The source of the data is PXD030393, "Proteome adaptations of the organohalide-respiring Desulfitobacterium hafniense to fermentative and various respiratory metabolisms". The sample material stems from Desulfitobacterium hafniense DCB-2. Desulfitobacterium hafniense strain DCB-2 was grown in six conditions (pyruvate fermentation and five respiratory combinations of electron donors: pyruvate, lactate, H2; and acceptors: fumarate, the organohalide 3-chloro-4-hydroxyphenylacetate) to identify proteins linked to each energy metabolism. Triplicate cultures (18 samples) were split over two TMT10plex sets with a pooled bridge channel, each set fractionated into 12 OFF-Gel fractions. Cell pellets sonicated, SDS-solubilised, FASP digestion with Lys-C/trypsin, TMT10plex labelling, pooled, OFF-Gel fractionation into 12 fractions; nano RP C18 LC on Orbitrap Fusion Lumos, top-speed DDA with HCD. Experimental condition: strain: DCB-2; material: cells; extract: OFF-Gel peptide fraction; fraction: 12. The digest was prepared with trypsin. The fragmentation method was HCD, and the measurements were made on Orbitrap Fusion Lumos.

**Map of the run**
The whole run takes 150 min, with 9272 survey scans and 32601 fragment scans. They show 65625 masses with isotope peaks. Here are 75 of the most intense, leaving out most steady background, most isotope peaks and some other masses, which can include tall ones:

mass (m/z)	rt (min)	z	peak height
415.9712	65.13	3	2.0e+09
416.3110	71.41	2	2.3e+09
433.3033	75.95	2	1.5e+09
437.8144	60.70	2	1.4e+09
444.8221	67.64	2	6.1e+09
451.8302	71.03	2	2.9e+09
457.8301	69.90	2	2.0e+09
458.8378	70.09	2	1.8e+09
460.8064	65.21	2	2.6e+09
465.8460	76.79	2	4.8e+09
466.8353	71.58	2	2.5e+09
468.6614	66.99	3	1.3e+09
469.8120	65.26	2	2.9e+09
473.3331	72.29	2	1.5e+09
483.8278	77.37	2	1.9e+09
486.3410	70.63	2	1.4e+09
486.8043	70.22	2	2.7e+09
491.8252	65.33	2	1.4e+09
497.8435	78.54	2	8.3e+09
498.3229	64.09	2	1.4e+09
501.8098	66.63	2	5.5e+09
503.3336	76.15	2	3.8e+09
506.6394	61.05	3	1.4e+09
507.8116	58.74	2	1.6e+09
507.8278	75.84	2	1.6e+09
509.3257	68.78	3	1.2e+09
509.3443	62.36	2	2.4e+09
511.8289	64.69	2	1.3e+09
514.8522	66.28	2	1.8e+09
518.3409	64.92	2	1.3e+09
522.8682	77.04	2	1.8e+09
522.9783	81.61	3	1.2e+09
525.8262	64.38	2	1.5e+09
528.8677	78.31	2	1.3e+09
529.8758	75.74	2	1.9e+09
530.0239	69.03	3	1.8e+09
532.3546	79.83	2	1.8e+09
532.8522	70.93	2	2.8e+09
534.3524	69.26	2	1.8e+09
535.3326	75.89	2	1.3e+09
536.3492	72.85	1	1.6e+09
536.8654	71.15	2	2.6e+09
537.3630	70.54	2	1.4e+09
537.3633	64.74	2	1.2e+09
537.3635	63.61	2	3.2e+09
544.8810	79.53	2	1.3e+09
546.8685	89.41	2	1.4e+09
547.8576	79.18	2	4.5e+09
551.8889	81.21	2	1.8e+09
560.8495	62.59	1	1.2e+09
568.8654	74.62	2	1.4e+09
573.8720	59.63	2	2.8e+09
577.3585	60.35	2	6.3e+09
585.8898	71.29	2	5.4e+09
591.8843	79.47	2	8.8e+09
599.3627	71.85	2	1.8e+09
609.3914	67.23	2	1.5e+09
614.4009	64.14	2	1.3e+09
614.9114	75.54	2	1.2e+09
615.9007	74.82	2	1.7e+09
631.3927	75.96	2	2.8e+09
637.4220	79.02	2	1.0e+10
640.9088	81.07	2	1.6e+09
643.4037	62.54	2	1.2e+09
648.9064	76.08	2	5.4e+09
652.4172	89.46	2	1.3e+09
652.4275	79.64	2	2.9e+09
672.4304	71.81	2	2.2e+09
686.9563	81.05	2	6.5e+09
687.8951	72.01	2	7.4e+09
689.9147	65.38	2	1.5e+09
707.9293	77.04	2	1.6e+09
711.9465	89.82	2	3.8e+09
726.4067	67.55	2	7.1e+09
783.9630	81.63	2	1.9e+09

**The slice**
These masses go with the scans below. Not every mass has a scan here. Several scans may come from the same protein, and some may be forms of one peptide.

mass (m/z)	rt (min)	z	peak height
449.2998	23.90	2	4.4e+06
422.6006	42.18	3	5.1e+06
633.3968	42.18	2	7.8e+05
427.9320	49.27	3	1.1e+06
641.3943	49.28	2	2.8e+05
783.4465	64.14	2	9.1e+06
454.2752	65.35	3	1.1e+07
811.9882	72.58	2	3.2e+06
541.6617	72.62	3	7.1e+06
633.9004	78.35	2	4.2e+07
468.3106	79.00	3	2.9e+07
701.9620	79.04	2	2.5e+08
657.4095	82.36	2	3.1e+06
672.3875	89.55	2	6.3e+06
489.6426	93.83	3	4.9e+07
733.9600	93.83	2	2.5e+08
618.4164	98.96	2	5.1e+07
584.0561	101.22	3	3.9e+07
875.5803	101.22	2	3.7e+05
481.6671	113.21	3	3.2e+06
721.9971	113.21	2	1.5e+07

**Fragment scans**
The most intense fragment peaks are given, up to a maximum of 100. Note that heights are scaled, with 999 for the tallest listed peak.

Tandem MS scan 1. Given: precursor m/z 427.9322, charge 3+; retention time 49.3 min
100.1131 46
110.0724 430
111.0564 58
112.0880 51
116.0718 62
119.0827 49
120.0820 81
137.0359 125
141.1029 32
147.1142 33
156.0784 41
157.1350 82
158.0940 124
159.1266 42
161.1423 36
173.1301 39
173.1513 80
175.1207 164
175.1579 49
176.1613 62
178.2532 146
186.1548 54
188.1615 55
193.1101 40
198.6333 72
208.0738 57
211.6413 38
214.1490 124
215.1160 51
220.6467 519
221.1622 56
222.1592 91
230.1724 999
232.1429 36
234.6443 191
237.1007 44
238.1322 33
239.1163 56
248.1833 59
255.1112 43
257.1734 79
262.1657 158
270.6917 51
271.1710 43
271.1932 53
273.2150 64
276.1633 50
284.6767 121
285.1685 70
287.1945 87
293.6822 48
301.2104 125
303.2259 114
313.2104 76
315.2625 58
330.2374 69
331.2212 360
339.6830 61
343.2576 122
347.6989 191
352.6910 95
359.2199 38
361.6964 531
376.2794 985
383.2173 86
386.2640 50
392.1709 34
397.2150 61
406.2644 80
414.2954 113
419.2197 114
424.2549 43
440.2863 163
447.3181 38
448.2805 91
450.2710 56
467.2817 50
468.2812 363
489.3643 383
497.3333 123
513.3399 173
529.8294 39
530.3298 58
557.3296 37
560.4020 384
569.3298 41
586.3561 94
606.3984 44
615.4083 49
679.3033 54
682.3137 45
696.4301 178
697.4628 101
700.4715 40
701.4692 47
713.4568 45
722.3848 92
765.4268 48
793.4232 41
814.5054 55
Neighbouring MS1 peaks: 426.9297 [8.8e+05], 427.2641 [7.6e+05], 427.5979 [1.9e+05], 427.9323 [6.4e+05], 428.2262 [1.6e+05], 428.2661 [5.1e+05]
Fragment ions: 376.2794 = y1, 489.3643 = y2, 560.4020 = y3, 713.4568 = y4, 814.5054 = y5, 331.2212 = b1, 468.2812 = b2, 234.6443 = b2^2, 569.3298 = b3, 285.1685 = b3^2, 722.3848 = b4, 361.6964 = b4^2, 793.4232 = b5, 397.2150 = b5^2, 696.4301 = y4-NH3, 467.2817 = y6-H2O^2, 450.2710 = b2-H2O, 276.1633 = b3-H2O^2, 352.6910 = b4-H2O^2, 303.2259 = a1, 440.2863 = a2, 765.4268 = a5, 237.1007 = int TH[Oxidation]-H2O, 239.1163 = int HT, 255.1112 = int TH[Oxidation], 392.1709 = int HTH[Oxidation], 110.0724 = Imm-H, 230.1724 = whole tag
Assignment: [TMT6plex]-THTH[Oxidation]ALK[TMT6plex] [90%]
Protein: 4-hydroxy-3-methylbut-2-enyl diphosphate reductase (ispH, B8G2Q3)

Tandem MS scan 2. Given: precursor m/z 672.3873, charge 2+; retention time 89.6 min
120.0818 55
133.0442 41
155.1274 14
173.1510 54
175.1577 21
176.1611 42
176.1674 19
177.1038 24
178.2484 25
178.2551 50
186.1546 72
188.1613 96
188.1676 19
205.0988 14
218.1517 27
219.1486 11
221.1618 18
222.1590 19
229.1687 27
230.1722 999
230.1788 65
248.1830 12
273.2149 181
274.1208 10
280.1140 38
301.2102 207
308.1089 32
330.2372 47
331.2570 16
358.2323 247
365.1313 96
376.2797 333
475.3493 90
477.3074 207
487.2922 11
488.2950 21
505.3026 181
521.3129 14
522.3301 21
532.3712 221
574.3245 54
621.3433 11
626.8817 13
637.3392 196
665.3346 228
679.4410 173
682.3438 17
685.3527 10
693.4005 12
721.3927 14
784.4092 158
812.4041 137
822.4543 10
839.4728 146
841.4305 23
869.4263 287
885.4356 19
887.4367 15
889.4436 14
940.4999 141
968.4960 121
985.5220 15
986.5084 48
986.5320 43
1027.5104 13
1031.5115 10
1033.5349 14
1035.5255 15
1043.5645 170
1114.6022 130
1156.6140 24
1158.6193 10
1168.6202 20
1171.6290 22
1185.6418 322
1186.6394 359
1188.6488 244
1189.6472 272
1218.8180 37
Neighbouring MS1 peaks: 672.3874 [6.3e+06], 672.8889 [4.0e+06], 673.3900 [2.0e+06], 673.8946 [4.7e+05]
Fragment ions: 376.2797 = y1, 475.3493 = y2, 532.3712 = y3, 679.4410 = y4, 839.4728 = y5, 1043.5645 = y7, 301.2102 = b1, 358.2323 = b2, 505.3026 = b3, 665.3346 = b4, 812.4041 = b5, 869.4263 = b6, 968.4960 = b7, 822.4543 = y5-NH3, 487.2922 = b3-H2O, 273.2149 = a1, 330.2372 = a2, 477.3074 = a3, 637.3392 = a4, 784.4092 = a5, 841.4305 = a6, 940.4999 = a7, 177.1038 = int GF-CO, 205.0988 = int GF, 280.1140 = int FC[Carbamidomethyl]-CO, 308.1089 = int FC[Carbamidomethyl], 365.1313 = int GFC[Carbamidomethyl], 120.0818 = Imm-F, 133.0442 = Imm-C(cam), 230.1722 = whole tag
Assignment: [TMT6plex]-AGFC[Carbamidomethyl]FGVK[TMT6plex] [99%]
Protein: 4-hydroxy-3-methylbut-2-enyl diphosphate reductase (ispH, B8G2Q3)

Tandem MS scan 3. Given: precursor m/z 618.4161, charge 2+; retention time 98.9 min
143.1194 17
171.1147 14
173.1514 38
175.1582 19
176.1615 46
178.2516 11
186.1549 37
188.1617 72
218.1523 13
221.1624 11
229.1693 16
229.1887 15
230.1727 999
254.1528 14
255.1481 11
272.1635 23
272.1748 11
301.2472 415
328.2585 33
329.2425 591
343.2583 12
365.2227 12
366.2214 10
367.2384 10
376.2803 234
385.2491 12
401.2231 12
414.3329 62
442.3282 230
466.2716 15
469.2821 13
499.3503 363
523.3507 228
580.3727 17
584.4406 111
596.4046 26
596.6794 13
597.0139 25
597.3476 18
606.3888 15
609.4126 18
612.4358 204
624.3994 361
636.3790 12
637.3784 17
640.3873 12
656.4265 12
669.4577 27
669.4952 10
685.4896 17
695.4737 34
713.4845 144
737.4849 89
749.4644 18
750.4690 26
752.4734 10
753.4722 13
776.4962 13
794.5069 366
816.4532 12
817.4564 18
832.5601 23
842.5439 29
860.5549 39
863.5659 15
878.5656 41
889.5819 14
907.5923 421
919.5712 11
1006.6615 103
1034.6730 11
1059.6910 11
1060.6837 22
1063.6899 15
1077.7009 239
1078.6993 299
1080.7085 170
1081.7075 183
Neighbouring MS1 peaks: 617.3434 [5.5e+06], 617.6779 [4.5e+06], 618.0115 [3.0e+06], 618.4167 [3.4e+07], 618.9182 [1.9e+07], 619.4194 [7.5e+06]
Fragment ions: 376.2803 = y1, 523.3507 = y2, 624.3994 = y3, 737.4849 = y4, 794.5069 = y5, 907.5923 = y6, 329.2425 = b1, 442.3282 = b2, 499.3503 = b3, 612.4358 = b4, 713.4845 = b5, 860.5549 = b6, 606.3888 = y3-H2O, 776.4962 = y5-H2O, 889.5819 = y6-H2O, 695.4737 = b5-H2O, 842.5439 = b6-H2O, 301.2472 = a1, 414.3329 = a2, 584.4406 = a4, 685.4896 = a5, 832.5601 = a6, 609.4126 = precursor-H2O^2, 143.1194 = int IG-CO, 171.1147 = int IG, 254.1528 = int GIT-H2O, 272.1635 = int GIT, 385.2491 = int IGIT, 230.1727 = whole tag
Assignment: [TMT6plex]-VIGITFK[TMT6plex] [99%]
Protein: Glutamine--fructose-6-phosphate aminotransferase [isomerizing] (glmS, B8FX13)

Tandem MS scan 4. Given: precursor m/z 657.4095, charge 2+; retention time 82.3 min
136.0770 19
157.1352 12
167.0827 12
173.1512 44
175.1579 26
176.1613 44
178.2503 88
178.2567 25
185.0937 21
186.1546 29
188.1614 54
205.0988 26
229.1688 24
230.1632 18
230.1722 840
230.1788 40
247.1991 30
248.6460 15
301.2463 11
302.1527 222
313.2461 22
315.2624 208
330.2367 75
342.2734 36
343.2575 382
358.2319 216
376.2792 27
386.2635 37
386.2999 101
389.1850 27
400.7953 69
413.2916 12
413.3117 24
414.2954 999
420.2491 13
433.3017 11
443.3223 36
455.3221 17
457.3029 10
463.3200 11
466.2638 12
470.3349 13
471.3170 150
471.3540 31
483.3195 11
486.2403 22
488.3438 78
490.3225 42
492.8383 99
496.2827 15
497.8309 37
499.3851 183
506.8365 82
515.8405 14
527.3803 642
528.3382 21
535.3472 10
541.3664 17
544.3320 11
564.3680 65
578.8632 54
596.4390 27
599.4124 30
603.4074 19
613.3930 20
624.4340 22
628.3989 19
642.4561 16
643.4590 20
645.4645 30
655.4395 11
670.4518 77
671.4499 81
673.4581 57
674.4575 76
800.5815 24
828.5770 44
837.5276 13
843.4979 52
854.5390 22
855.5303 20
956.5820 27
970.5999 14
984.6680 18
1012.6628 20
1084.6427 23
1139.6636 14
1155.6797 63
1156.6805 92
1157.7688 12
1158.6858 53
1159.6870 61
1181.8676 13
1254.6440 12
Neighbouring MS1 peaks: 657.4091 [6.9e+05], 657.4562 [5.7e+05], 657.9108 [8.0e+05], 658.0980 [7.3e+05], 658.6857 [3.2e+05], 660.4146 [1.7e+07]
Fragment ions: 205.0988 = y1, 302.1527 = y2, 389.1850 = y3, 486.2403 = y4, 843.4979 = y5, 956.5820 = y6, 358.2319 = b1, 471.3170 = b2, 828.5770 = b3, 463.3200 = b4^2, 1012.6628 = b5, 506.8365 = b5^2, 497.8309 = b5-H2O^2, 330.2367 = a1, 443.3223 = a2, 800.5815 = a3, 984.6680 = a5, 230.1722 = whole tag
Assignment: [TMT6plex]-QLK[TMT6plex]PSPW [98%]
Protein: 4-hydroxy-3-methylbut-2-enyl diphosphate reductase (ispH, B8G2Q3)

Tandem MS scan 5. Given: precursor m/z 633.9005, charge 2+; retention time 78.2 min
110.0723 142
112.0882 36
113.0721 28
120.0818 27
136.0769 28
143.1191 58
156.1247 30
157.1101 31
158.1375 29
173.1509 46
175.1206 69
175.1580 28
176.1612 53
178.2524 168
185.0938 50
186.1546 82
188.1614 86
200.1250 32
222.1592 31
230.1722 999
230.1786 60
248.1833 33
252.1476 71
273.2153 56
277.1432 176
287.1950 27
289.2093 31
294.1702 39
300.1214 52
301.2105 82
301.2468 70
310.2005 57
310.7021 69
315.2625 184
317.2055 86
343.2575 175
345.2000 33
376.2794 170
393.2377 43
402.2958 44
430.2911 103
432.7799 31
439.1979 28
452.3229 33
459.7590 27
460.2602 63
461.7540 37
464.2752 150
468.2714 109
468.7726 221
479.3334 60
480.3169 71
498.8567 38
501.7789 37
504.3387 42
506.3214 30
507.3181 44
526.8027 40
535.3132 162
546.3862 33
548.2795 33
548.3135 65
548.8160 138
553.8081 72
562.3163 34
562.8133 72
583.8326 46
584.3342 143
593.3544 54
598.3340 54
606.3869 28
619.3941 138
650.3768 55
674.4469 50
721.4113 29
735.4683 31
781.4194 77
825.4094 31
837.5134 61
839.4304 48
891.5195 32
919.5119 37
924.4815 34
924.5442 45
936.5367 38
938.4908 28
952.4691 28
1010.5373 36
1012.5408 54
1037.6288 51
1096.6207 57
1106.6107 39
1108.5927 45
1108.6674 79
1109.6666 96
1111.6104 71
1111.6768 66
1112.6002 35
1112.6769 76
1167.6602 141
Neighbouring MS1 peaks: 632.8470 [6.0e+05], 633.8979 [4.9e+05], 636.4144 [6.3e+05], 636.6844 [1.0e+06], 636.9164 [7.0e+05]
Fragment ions: 376.2794 = y1, 546.3862 = y3, 837.5134 = y5, 924.5442 = y6, 343.2575 = b1, 430.2911 = b2, 721.4113 = b4, 891.5195 = b6, 315.2625 = a1, 402.2958 = a2, 136.0769 = Imm-Y, 230.1722 = whole tag
Assignment: [TMT6plex]-LSQYGIK[TMT6plex] [50%] / [TMT6plex]-LSNSLFK[TMT6plex] [15%] / [TMT6plex]-LSYQGIK[TMT6plex] [10%]
Protein: DNA repair photolyase (Dhaf_2176, B8FSJ9), if the peptide is right

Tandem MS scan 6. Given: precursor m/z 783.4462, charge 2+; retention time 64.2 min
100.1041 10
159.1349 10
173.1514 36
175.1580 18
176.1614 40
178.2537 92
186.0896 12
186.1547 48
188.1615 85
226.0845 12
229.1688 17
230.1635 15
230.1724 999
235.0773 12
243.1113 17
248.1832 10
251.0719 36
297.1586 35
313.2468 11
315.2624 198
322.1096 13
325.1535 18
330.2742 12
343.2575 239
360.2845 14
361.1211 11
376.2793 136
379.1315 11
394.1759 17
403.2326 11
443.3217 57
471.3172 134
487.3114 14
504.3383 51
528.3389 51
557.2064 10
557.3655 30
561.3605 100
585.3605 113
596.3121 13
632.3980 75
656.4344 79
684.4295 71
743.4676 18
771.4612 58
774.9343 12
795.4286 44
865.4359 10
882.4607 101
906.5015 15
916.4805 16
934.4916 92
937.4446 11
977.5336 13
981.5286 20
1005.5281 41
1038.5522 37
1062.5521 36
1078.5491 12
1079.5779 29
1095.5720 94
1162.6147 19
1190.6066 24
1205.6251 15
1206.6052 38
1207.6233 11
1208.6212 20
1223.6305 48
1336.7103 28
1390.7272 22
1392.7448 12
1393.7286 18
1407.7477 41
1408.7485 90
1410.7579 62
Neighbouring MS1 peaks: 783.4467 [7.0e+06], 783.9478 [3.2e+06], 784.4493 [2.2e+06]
Fragment ions: no ion series assigned
Assignment: none found

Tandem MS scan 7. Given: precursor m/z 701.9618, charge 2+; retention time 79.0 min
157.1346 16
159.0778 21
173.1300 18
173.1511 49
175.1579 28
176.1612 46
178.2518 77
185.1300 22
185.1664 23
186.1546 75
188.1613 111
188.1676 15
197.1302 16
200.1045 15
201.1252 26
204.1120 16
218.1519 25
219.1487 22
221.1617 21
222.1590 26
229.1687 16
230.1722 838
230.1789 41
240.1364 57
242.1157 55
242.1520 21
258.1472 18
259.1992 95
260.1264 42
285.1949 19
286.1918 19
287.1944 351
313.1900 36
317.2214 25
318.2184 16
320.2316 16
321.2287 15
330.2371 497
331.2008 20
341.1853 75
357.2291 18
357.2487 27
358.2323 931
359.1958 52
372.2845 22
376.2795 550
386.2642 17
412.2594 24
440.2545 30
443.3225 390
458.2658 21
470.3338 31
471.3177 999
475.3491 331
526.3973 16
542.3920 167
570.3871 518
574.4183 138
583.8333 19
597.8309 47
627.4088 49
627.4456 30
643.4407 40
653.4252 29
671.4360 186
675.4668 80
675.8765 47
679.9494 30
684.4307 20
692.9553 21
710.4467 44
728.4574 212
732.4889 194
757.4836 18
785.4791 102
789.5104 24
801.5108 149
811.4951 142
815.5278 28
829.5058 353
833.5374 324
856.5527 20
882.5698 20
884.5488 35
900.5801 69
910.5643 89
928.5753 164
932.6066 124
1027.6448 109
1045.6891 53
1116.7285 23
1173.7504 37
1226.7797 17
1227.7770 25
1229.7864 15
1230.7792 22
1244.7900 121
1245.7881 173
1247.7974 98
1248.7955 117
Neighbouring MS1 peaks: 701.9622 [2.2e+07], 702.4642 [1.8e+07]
Fragment ions: 376.2795 = y1, 475.3491 = y2, 574.4183 = y3, 675.4668 = y4, 732.4889 = y5, 833.5374 = y6, 932.6066 = y7, 1045.6891 = y8, 1116.7285 = y9, 287.1944 = b1, 358.2323 = b2, 471.3177 = b3, 570.3871 = b4, 671.4360 = b5, 728.4574 = b6, 829.5058 = b7, 928.5753 = b8, 1027.6448 = b9, 815.5278 = y6-H2O, 653.4252 = b5-H2O, 710.4467 = b6-H2O, 811.4951 = b7-H2O, 910.5643 = b8-H2O, 259.1992 = a1, 330.2371 = a2, 443.3225 = a3, 542.3920 = a4, 643.4407 = a5, 801.5108 = a7, 900.5801 = a8, 692.9553 = precursor-H2O^2, 157.1346 = int AL-CO, 159.0778 = int TG, 173.1300 = int VT-CO, 185.1300 = int AL, 201.1252 = int VT, 240.1364 = int VTG-H2O, 242.1157 = int TGT-H2O, 258.1472 = int VTG, 260.1264 = int TGT, 359.1958 = int VTGT, 230.1722 = whole tag
Assignment: [TMT6plex]-GALVTGTVVK[TMT6plex] [99%]
Protein: 4-hydroxy-3-methylbut-2-enyl diphosphate reductase (ispH, B8G2Q3)

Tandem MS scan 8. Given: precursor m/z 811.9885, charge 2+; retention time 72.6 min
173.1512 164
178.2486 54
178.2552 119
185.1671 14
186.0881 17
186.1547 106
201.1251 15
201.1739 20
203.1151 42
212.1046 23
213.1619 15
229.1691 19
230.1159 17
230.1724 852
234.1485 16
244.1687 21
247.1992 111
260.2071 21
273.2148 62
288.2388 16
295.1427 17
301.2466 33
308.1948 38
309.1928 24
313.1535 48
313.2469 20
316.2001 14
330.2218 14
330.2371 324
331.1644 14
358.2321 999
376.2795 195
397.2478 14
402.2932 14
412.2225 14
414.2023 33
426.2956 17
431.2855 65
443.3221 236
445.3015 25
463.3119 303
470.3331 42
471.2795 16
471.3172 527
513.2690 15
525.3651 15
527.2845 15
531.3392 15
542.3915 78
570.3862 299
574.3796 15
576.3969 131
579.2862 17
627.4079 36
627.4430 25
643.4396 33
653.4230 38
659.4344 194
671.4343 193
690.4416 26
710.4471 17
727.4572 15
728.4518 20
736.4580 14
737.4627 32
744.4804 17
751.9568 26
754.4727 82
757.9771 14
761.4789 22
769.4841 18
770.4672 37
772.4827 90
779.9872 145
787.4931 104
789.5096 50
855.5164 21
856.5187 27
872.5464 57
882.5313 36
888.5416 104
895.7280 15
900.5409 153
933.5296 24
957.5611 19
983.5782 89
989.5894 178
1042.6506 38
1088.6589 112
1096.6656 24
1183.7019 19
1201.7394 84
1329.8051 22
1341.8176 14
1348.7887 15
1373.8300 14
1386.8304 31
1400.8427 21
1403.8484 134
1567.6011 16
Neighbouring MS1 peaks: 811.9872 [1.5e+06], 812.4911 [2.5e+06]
Fragment ions: 376.2795 = y1, 463.3119 = y2, 576.3969 = y3, 358.2321 = b1, 471.3172 = b2, 570.3862 = b3, 671.4343 = b4, 772.4827 = b5, 900.5409 = b6, 445.3015 = y2-H2O, 659.4344 = y4-CH4SO, 787.4931 = y5-CH4SO, 888.5416 = y6-CH4SO, 989.5894 = y7-CH4SO, 1088.6589 = y8-CH4SO, 1201.7394 = y9-CH4SO, 653.4230 = b4-H2O, 754.4727 = b5-H2O, 882.5313 = b6-H2O, 983.5782 = b7-CH4SO, 1096.6656 = b8-CH4SO, 1183.7019 = b9-CH4SO, 330.2371 = a1, 443.3221 = a2, 542.3915 = a3, 643.4396 = a4, 872.5464 = a6, 779.9872 = precursor-CH4SO^2, 185.1671 = int IV-CO, 201.1251 = int VT, 212.1046 = int TQ-H2O, 213.1619 = int IV, 230.1159 = int TQ, 313.1535 = int TTQ-H2O, 331.1644 = int TTQ, 230.1724 = whole tag
Assignment: [TMT6plex]-QIVTTQM[Oxidation]ISK[TMT6plex] [99%]
Protein: Uncharacterized protein (Dhaf_4420, B8FVM3)

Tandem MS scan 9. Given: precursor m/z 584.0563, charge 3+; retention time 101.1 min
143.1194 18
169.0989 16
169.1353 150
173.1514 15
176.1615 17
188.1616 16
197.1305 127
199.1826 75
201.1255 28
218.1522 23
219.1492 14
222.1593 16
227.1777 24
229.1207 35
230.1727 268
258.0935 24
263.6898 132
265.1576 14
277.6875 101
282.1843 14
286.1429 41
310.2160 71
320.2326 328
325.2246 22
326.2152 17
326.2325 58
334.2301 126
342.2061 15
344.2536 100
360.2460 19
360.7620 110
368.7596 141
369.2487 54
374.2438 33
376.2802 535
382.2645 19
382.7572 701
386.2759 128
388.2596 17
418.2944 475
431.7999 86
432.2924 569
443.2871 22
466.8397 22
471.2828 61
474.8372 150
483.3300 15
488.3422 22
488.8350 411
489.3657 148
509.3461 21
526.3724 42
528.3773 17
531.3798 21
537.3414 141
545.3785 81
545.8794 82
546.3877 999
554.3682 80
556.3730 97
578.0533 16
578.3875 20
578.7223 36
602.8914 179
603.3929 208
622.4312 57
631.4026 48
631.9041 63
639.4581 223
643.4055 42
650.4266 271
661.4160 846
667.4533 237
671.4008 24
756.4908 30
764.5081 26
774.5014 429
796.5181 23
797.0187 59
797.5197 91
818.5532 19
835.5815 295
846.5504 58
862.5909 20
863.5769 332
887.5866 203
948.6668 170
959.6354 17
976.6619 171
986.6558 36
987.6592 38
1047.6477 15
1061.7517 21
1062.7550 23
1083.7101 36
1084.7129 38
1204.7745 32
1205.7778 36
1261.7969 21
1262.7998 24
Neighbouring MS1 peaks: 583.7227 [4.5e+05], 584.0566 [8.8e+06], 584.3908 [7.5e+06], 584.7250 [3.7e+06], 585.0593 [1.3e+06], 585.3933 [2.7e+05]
Fragment ions: 376.2802 = y1, 489.3657 = y2, 546.3877 = y3, 661.4160 = y4, 774.5014 = y5, 887.5866 = y6, 986.6558 = y7, 1083.7101 = y8, 386.2759 = b1, 483.3300 = b2, 554.3682 = b3, 277.6875 = b3^2, 667.4533 = b4, 334.2301 = b4^2, 764.5081 = b5, 382.7572 = b5^2, 863.5769 = b6, 432.2924 = b6^2, 976.6619 = b7, 488.8350 = b7^2, 545.3785 = b8^2, 1204.7745 = b9, 602.8914 = b9^2, 1261.7969 = b10, 631.4026 = b10^2, 528.3773 = y3-H2O, 643.4055 = y4-H2O, 756.4908 = y5-H2O, 537.3414 = b3-NH3, 650.4266 = b4-NH3, 325.2246 = b4-H2O^2, 374.2438 = b5-NH3^2, 846.5504 = b6-NH3, 959.6354 = b7-NH3, 526.3724 = a3, 639.4581 = a4, 835.5815 = a6, 948.6668 = a7, 578.0533 = precursor-H2O^3, 578.3875 = precursor-NH3^3, 169.0989 = int PA, 169.1353 = int PV-CO, 197.1305 = int PV, 199.1826 = int LL-CO, 201.1255 = int LD-CO, 227.1777 = int LL, 229.1207 = int LD, 282.1843 = int PAI, 286.1429 = int LDG, 310.2160 = int IPV, 342.2061 = int LLD, 230.1727 = whole tag, 545.8794 = b8^2 M+1, 578.7223 = precursor-NH3^3 M+1, 603.3929 = b9^2 M+1, 631.9041 = b10^2 M+1, 987.6592 = y7 M+1, 1084.7129 = y8 M+1, 1205.7778 = b9 M+1, 1262.7998 = b10 M+1
Assignment: [TMT6plex]-RPAIPVLLDGLK[TMT6plex] [99%]
Protein: Glutamine--fructose-6-phosphate aminotransferase [isomerizing] (glmS, B8FX13)

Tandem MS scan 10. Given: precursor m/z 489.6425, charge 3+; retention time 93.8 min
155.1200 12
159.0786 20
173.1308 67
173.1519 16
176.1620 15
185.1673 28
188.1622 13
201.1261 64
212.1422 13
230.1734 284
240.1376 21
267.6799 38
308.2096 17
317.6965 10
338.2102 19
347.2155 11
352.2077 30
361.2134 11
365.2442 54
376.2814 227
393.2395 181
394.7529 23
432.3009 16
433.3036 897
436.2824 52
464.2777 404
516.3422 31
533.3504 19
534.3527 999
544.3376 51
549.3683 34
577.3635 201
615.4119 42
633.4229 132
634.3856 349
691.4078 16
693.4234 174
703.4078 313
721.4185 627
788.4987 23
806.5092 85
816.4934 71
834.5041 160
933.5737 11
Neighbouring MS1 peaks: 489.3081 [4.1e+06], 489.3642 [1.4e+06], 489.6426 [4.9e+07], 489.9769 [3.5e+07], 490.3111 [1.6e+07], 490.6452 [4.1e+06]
Fragment ions: 376.2814 = y1, 433.3036 = y2, 534.3527 = y3, 267.6799 = y3^2, 633.4229 = y4, 393.2395 = b1, 464.2777 = b2, 577.3635 = b3, 634.3856 = b4, 721.4185 = b5, 834.5041 = b6, 933.5737 = b7, 516.3422 = y3-H2O, 615.4119 = y4-H2O, 308.2096 = y4-H2O^2, 703.4078 = b5-H2O, 816.4934 = b6-H2O, 365.2442 = a1, 436.2824 = a2, 549.3683 = a3, 693.4234 = a5, 806.5092 = a6, 159.0786 = int TG, 173.1308 = int SL-CO, 201.1261 = int SL, 230.1734 = whole tag
Assignment: [TMT6plex]-YALGSLVTGK[TMT6plex] [99%]
Protein: 4-hydroxy-3-methylbut-2-enyl diphosphate reductase (ispH, B8G2Q3)

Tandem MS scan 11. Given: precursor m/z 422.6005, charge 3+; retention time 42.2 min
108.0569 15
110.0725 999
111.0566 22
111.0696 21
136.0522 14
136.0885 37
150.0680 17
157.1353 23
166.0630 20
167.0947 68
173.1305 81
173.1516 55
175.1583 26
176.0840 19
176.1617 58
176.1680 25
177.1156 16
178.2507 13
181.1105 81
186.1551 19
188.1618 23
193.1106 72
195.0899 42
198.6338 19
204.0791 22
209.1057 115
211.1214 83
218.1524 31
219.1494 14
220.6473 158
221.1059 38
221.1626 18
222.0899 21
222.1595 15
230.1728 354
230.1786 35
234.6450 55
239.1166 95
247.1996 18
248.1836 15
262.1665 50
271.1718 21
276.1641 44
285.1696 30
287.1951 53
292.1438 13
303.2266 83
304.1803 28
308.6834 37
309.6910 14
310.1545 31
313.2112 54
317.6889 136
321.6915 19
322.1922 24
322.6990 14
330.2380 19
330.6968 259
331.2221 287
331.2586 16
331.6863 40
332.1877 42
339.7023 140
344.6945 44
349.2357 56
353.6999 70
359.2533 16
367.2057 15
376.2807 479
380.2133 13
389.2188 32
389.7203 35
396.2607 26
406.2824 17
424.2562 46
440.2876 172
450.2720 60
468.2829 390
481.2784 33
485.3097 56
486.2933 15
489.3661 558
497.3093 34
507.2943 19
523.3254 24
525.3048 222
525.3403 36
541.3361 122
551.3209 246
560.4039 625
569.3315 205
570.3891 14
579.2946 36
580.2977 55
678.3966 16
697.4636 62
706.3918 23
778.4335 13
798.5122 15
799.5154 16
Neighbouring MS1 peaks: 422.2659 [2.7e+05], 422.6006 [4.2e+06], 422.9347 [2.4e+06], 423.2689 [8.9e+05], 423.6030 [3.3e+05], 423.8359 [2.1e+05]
Against scan 1, the neutral mass is about 16.00 Da lighter. Recurring here: that scan's b1, b2, b2^2, b3, b3^2, y1, y2 and y3. Moved by the same mass, divided by the ion's charge: scan 1's b4 to 706.3918, b4^2 to 353.6999, b5^2 to 389.2188, y4 to 697.4636, y5 to 798.5122.
Fragment ions: 376.2807 = y1, 489.3661 = y2, 560.4039 = y3, 697.4636 = y4, 349.2357 = y4^2, 798.5122 = y5, 331.2221 = b1, 468.2829 = b2, 234.6450 = b2^2, 569.3315 = b3, 285.1696 = b3^2, 706.3918 = b4, 353.6999 = b4^2, 389.2188 = b5^2, 359.2533 = y1-NH3, 450.2720 = b2-H2O, 551.3209 = b3-H2O, 276.1641 = b3-H2O^2, 344.6945 = b4-H2O^2, 380.2133 = b5-H2O^2, 303.2266 = a1, 440.2876 = a2, 541.3361 = a3, 678.3966 = a4, 181.1105 = int HA-CO, 209.1057 = int HA, 211.1214 = int HT-CO, 221.1059 = int HT-H2O, 239.1166 = int HT, 292.1438 = int THA-H2O, 310.1545 = int THA, 322.1922 = int HAL, 110.0725 = Imm-H, 230.1728 = whole tag
Assignment: [TMT6plex]-THTHALK[TMT6plex] [99%]
Protein: 4-hydroxy-3-methylbut-2-enyl diphosphate reductase (ispH, B8G2Q3)

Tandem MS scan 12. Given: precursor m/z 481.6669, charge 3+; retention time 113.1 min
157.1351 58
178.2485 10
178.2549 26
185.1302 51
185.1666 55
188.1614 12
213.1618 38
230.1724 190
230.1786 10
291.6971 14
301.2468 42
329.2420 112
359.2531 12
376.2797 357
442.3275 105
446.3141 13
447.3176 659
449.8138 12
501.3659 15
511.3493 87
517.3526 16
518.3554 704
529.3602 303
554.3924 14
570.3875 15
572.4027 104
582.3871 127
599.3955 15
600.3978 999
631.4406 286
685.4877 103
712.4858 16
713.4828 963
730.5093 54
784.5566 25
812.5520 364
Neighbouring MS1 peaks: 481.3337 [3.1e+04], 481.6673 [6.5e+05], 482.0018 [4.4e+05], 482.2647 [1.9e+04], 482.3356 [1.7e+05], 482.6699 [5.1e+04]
Fragment ions: 376.2797 = y1, 447.3176 = y2, 518.3554 = y3, 631.4406 = y4, 730.5093 = y5, 329.2420 = b1, 442.3275 = b2, 529.3602 = b3, 600.3978 = b4, 713.4828 = b5, 812.5520 = b6, 359.2531 = y1-NH3, 511.3493 = b3-H2O, 582.3871 = b4-H2O, 301.2468 = a1, 501.3659 = a3, 572.4027 = a4, 685.4877 = a5, 784.5566 = a6, 157.1351 = int AI-CO, 185.1302 = int AI, 185.1666 = int IV-CO, 213.1618 = int IV, 230.1724 = whole tag
Assignment: [TMT6plex]-VLSAIVLAAK[TMT6plex] [99%]
Protein: Putative ComF operon protein (Dhaf_3069, B8G031)

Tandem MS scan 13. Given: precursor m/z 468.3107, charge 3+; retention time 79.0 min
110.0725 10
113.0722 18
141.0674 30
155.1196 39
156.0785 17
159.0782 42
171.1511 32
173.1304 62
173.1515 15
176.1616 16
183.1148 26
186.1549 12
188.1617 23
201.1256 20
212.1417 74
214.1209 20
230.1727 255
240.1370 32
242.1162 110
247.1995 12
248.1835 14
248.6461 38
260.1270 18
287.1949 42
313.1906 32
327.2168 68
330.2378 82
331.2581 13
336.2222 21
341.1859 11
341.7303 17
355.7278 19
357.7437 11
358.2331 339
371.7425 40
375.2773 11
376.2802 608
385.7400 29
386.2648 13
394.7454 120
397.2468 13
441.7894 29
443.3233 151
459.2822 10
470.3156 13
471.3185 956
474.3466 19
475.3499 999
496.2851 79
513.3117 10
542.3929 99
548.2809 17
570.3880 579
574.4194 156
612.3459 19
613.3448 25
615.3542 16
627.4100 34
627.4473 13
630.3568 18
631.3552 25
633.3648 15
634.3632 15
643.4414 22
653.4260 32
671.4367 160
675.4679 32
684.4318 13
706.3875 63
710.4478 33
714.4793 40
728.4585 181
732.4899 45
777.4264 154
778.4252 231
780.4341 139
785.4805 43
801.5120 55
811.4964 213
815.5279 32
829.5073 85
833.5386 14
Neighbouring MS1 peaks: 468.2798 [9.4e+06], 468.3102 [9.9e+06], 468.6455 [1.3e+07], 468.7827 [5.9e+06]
Same neutral mass as scan 7, at another charge and at about the same time. Shared peaks include that scan's b6, b7, y1, y2, y3, y4, y5 and y6.
Fragment ions: 376.2802 = y1, 475.3499 = y2, 574.4194 = y3, 675.4679 = y4, 732.4899 = y5, 833.5386 = y6, 287.1949 = b1, 358.2331 = b2, 471.3185 = b3, 570.3880 = b4, 671.4367 = b5, 728.4585 = b6, 829.5073 = b7, 714.4793 = y5-H2O, 357.7437 = y5-H2O^2, 815.5279 = y6-H2O, 653.4260 = b5-H2O, 710.4478 = b6-H2O, 811.4964 = b7-H2O, 330.2378 = a2, 443.3233 = a3, 542.3929 = a4, 643.4414 = a5, 801.5120 = a7, 141.0674 = int TG-H2O, 159.0782 = int TG, 173.1304 = int VT-CO, 183.1148 = int VT-H2O, 201.1256 = int VT, 242.1162 = int TGT-H2O, 260.1270 = int TGT, 230.1727 = whole tag
Assignment: [TMT6plex]-GALVTGTVVK[TMT6plex] [99%]
Protein: 4-hydroxy-3-methylbut-2-enyl diphosphate reductase (ispH, B8G2Q3)

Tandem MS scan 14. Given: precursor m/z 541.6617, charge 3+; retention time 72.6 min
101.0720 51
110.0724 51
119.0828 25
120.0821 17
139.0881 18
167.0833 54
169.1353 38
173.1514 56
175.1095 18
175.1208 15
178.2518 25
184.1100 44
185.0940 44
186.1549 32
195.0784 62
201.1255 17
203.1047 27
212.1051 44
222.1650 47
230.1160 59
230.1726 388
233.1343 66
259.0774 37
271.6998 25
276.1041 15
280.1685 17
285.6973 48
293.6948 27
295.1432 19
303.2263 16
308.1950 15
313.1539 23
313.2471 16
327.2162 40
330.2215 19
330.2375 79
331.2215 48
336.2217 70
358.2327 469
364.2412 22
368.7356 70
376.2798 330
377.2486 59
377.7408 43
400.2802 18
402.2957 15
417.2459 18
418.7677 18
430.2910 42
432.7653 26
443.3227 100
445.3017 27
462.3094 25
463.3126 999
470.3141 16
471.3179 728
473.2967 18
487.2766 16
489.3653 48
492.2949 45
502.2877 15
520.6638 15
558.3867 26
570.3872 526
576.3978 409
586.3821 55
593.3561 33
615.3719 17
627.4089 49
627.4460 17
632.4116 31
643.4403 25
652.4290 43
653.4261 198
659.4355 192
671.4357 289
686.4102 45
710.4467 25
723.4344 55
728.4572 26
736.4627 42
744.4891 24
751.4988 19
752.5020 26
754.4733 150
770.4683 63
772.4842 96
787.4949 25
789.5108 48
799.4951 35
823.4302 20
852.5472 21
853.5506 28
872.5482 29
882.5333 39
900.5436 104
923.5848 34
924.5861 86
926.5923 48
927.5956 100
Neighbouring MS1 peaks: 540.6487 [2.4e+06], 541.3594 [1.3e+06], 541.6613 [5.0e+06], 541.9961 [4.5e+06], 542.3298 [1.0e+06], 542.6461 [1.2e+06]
The same neutral mass as scan 8, at another charge and at about the same time. The peaks in common include scan 8's b2, b3, b4, b5, b6, y1, y2 and y3.
Fragment ions: 376.2798 = y1, 463.3126 = y2, 576.3978 = y3, 723.4344 = y4, 358.2327 = b1, 471.3179 = b2, 570.3872 = b3, 671.4357 = b4, 772.4842 = b5, 900.5436 = b6, 445.3017 = y2-H2O, 558.3867 = y3-H2O, 659.4355 = y4-CH4SO, 787.4949 = y5-CH4SO, 417.2459 = y5-H2O^2, 653.4261 = b4-H2O, 754.4733 = b5-H2O, 882.5333 = b6-H2O, 330.2375 = a1, 443.3227 = a2, 643.4403 = a4, 744.4891 = a5, 872.5482 = a6, 175.1095 = int TT-CO, 185.0940 = int TT-H2O, 201.1255 = int VT, 203.1047 = int TT, 212.1051 = int TQ-H2O, 230.1160 = int TQ, 276.1041 = int QM[Oxidation], 101.0720 = Imm-Q, 230.1726 = whole tag
Assignment: [TMT6plex]-QIVTTQM[Oxidation]ISK[TMT6plex] [99%]
Protein: Uncharacterized protein (Dhaf_4420, B8FVM3)

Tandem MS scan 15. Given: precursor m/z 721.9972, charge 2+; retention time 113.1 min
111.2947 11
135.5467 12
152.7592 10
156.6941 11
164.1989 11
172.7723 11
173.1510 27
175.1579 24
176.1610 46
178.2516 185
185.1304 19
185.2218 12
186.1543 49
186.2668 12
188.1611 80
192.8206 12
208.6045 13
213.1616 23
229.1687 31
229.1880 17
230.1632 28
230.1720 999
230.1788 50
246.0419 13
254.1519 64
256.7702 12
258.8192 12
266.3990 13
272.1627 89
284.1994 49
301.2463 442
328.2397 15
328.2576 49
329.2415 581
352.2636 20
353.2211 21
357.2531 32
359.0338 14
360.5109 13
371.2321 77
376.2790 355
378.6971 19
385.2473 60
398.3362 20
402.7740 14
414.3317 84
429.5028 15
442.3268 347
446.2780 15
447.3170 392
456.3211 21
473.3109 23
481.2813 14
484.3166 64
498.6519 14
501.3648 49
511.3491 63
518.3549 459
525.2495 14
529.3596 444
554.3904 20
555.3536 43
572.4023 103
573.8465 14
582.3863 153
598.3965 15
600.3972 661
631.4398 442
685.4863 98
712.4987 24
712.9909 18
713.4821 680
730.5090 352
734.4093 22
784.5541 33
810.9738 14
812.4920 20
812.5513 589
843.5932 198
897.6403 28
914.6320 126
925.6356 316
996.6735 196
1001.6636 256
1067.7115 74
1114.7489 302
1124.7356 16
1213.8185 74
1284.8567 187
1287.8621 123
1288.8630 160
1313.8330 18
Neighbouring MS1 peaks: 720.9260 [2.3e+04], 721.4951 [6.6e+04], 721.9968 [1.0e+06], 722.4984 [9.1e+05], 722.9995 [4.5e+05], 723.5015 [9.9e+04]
The same neutral mass as scan 12, in a different charge state and at about the same time. Shared peaks include scan 12's b4, b5, b6, y1, y2, y3, y4 and y5.
Fragment ions: 376.2790 = y1, 447.3170 = y2, 518.3549 = y3, 631.4398 = y4, 730.5090 = y5, 843.5932 = y6, 914.6320 = y7, 1001.6636 = y8, 1114.7489 = y9, 329.2415 = b1, 442.3268 = b2, 529.3596 = b3, 600.3972 = b4, 713.4821 = b5, 812.5513 = b6, 925.6356 = b7, 996.6735 = b8, 1067.7115 = b9, 511.3491 = b3-H2O, 582.3863 = b4-H2O, 301.2463 = a1, 414.3317 = a2, 501.3648 = a3, 572.4023 = a4, 685.4863 = a5, 784.5541 = a6, 897.6403 = a7, 712.9909 = precursor-H2O^2, 185.1304 = int AI, 213.1616 = int IV, 254.1519 = int LSA-H2O, 272.1627 = int LSA, 284.1994 = int AIV, 371.2321 = int SAIV, 385.2473 = int LSAI, 230.1720 = whole tag
Assignment: [TMT6plex]-VLSAIVLAAK[TMT6plex] [99%]
Protein: Putative ComF operon protein (Dhaf_3069, B8G031)

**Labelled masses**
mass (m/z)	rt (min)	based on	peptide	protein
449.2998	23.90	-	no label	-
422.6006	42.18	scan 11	[TMT6plex]-THTHALK[TMT6plex]	ispH
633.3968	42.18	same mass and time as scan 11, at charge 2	[TMT6plex]-THTHALK[TMT6plex]	ispH
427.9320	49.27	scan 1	[TMT6plex]-THTH[Oxidation]ALK[TMT6plex]	ispH
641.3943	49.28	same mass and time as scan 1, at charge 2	[TMT6plex]-THTH[Oxidation]ALK[TMT6plex]	ispH
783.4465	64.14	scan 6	no label	-
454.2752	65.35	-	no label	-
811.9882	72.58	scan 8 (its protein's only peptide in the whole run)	[TMT6plex]-QIVTTQM[Oxidation]ISK[TMT6plex]	Uncharacterized protein (B8FVM3) (rests on one peptide)
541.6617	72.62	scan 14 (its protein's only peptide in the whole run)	[TMT6plex]-QIVTTQM[Oxidation]ISK[TMT6plex]	Uncharacterized protein (B8FVM3) (rests on one peptide)
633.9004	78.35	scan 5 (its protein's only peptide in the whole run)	[TMT6plex]-LSQYGIK[TMT6plex] (uncertain)	DNA repair photolyase (B8FSJ9), if the peptide is right (rests on one peptide)
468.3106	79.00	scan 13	[TMT6plex]-GALVTGTVVK[TMT6plex]	ispH
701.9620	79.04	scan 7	[TMT6plex]-GALVTGTVVK[TMT6plex]	ispH
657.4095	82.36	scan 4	[TMT6plex]-QLK[TMT6plex]PSPW	ispH
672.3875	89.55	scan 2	[TMT6plex]-AGFC[Carbamidomethyl]FGVK[TMT6plex]	ispH
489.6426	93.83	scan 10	[TMT6plex]-YALGSLVTGK[TMT6plex]	ispH
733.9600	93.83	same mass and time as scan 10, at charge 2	[TMT6plex]-YALGSLVTGK[TMT6plex]	ispH
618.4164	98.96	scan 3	[TMT6plex]-VIGITFK[TMT6plex]	glmS
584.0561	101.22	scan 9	[TMT6plex]-RPAIPVLLDGLK[TMT6plex]	glmS
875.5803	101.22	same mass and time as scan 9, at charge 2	[TMT6plex]-RPAIPVLLDGLK[TMT6plex]	glmS
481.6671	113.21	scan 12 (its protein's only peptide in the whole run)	[TMT6plex]-VLSAIVLAAK[TMT6plex]	Putative ComF operon protein (B8G031) (rests on one peptide)
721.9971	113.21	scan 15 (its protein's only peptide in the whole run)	[TMT6plex]-VLSAIVLAAK[TMT6plex]	Putative ComF operon protein (B8G031) (rests on one peptide)

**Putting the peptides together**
- Scans 1, 2, 4, 7, 10, 11 and 13: 5 peptides of 4-hydroxy-3-methylbut-2-enyl diphosphate reductase (ispH, B8G2Q3). These scans cover residues 9-16, 175-181, 298-307, 540-546 and 553-562 of its 661 residues.
- Scans 3 and 9: 2 peptides of Glutamine--fructose-6-phosphate aminotransferase [isomerizing] (glmS, B8FX13). These scans cover residues 11-22 and 542-548 of its 607 residues.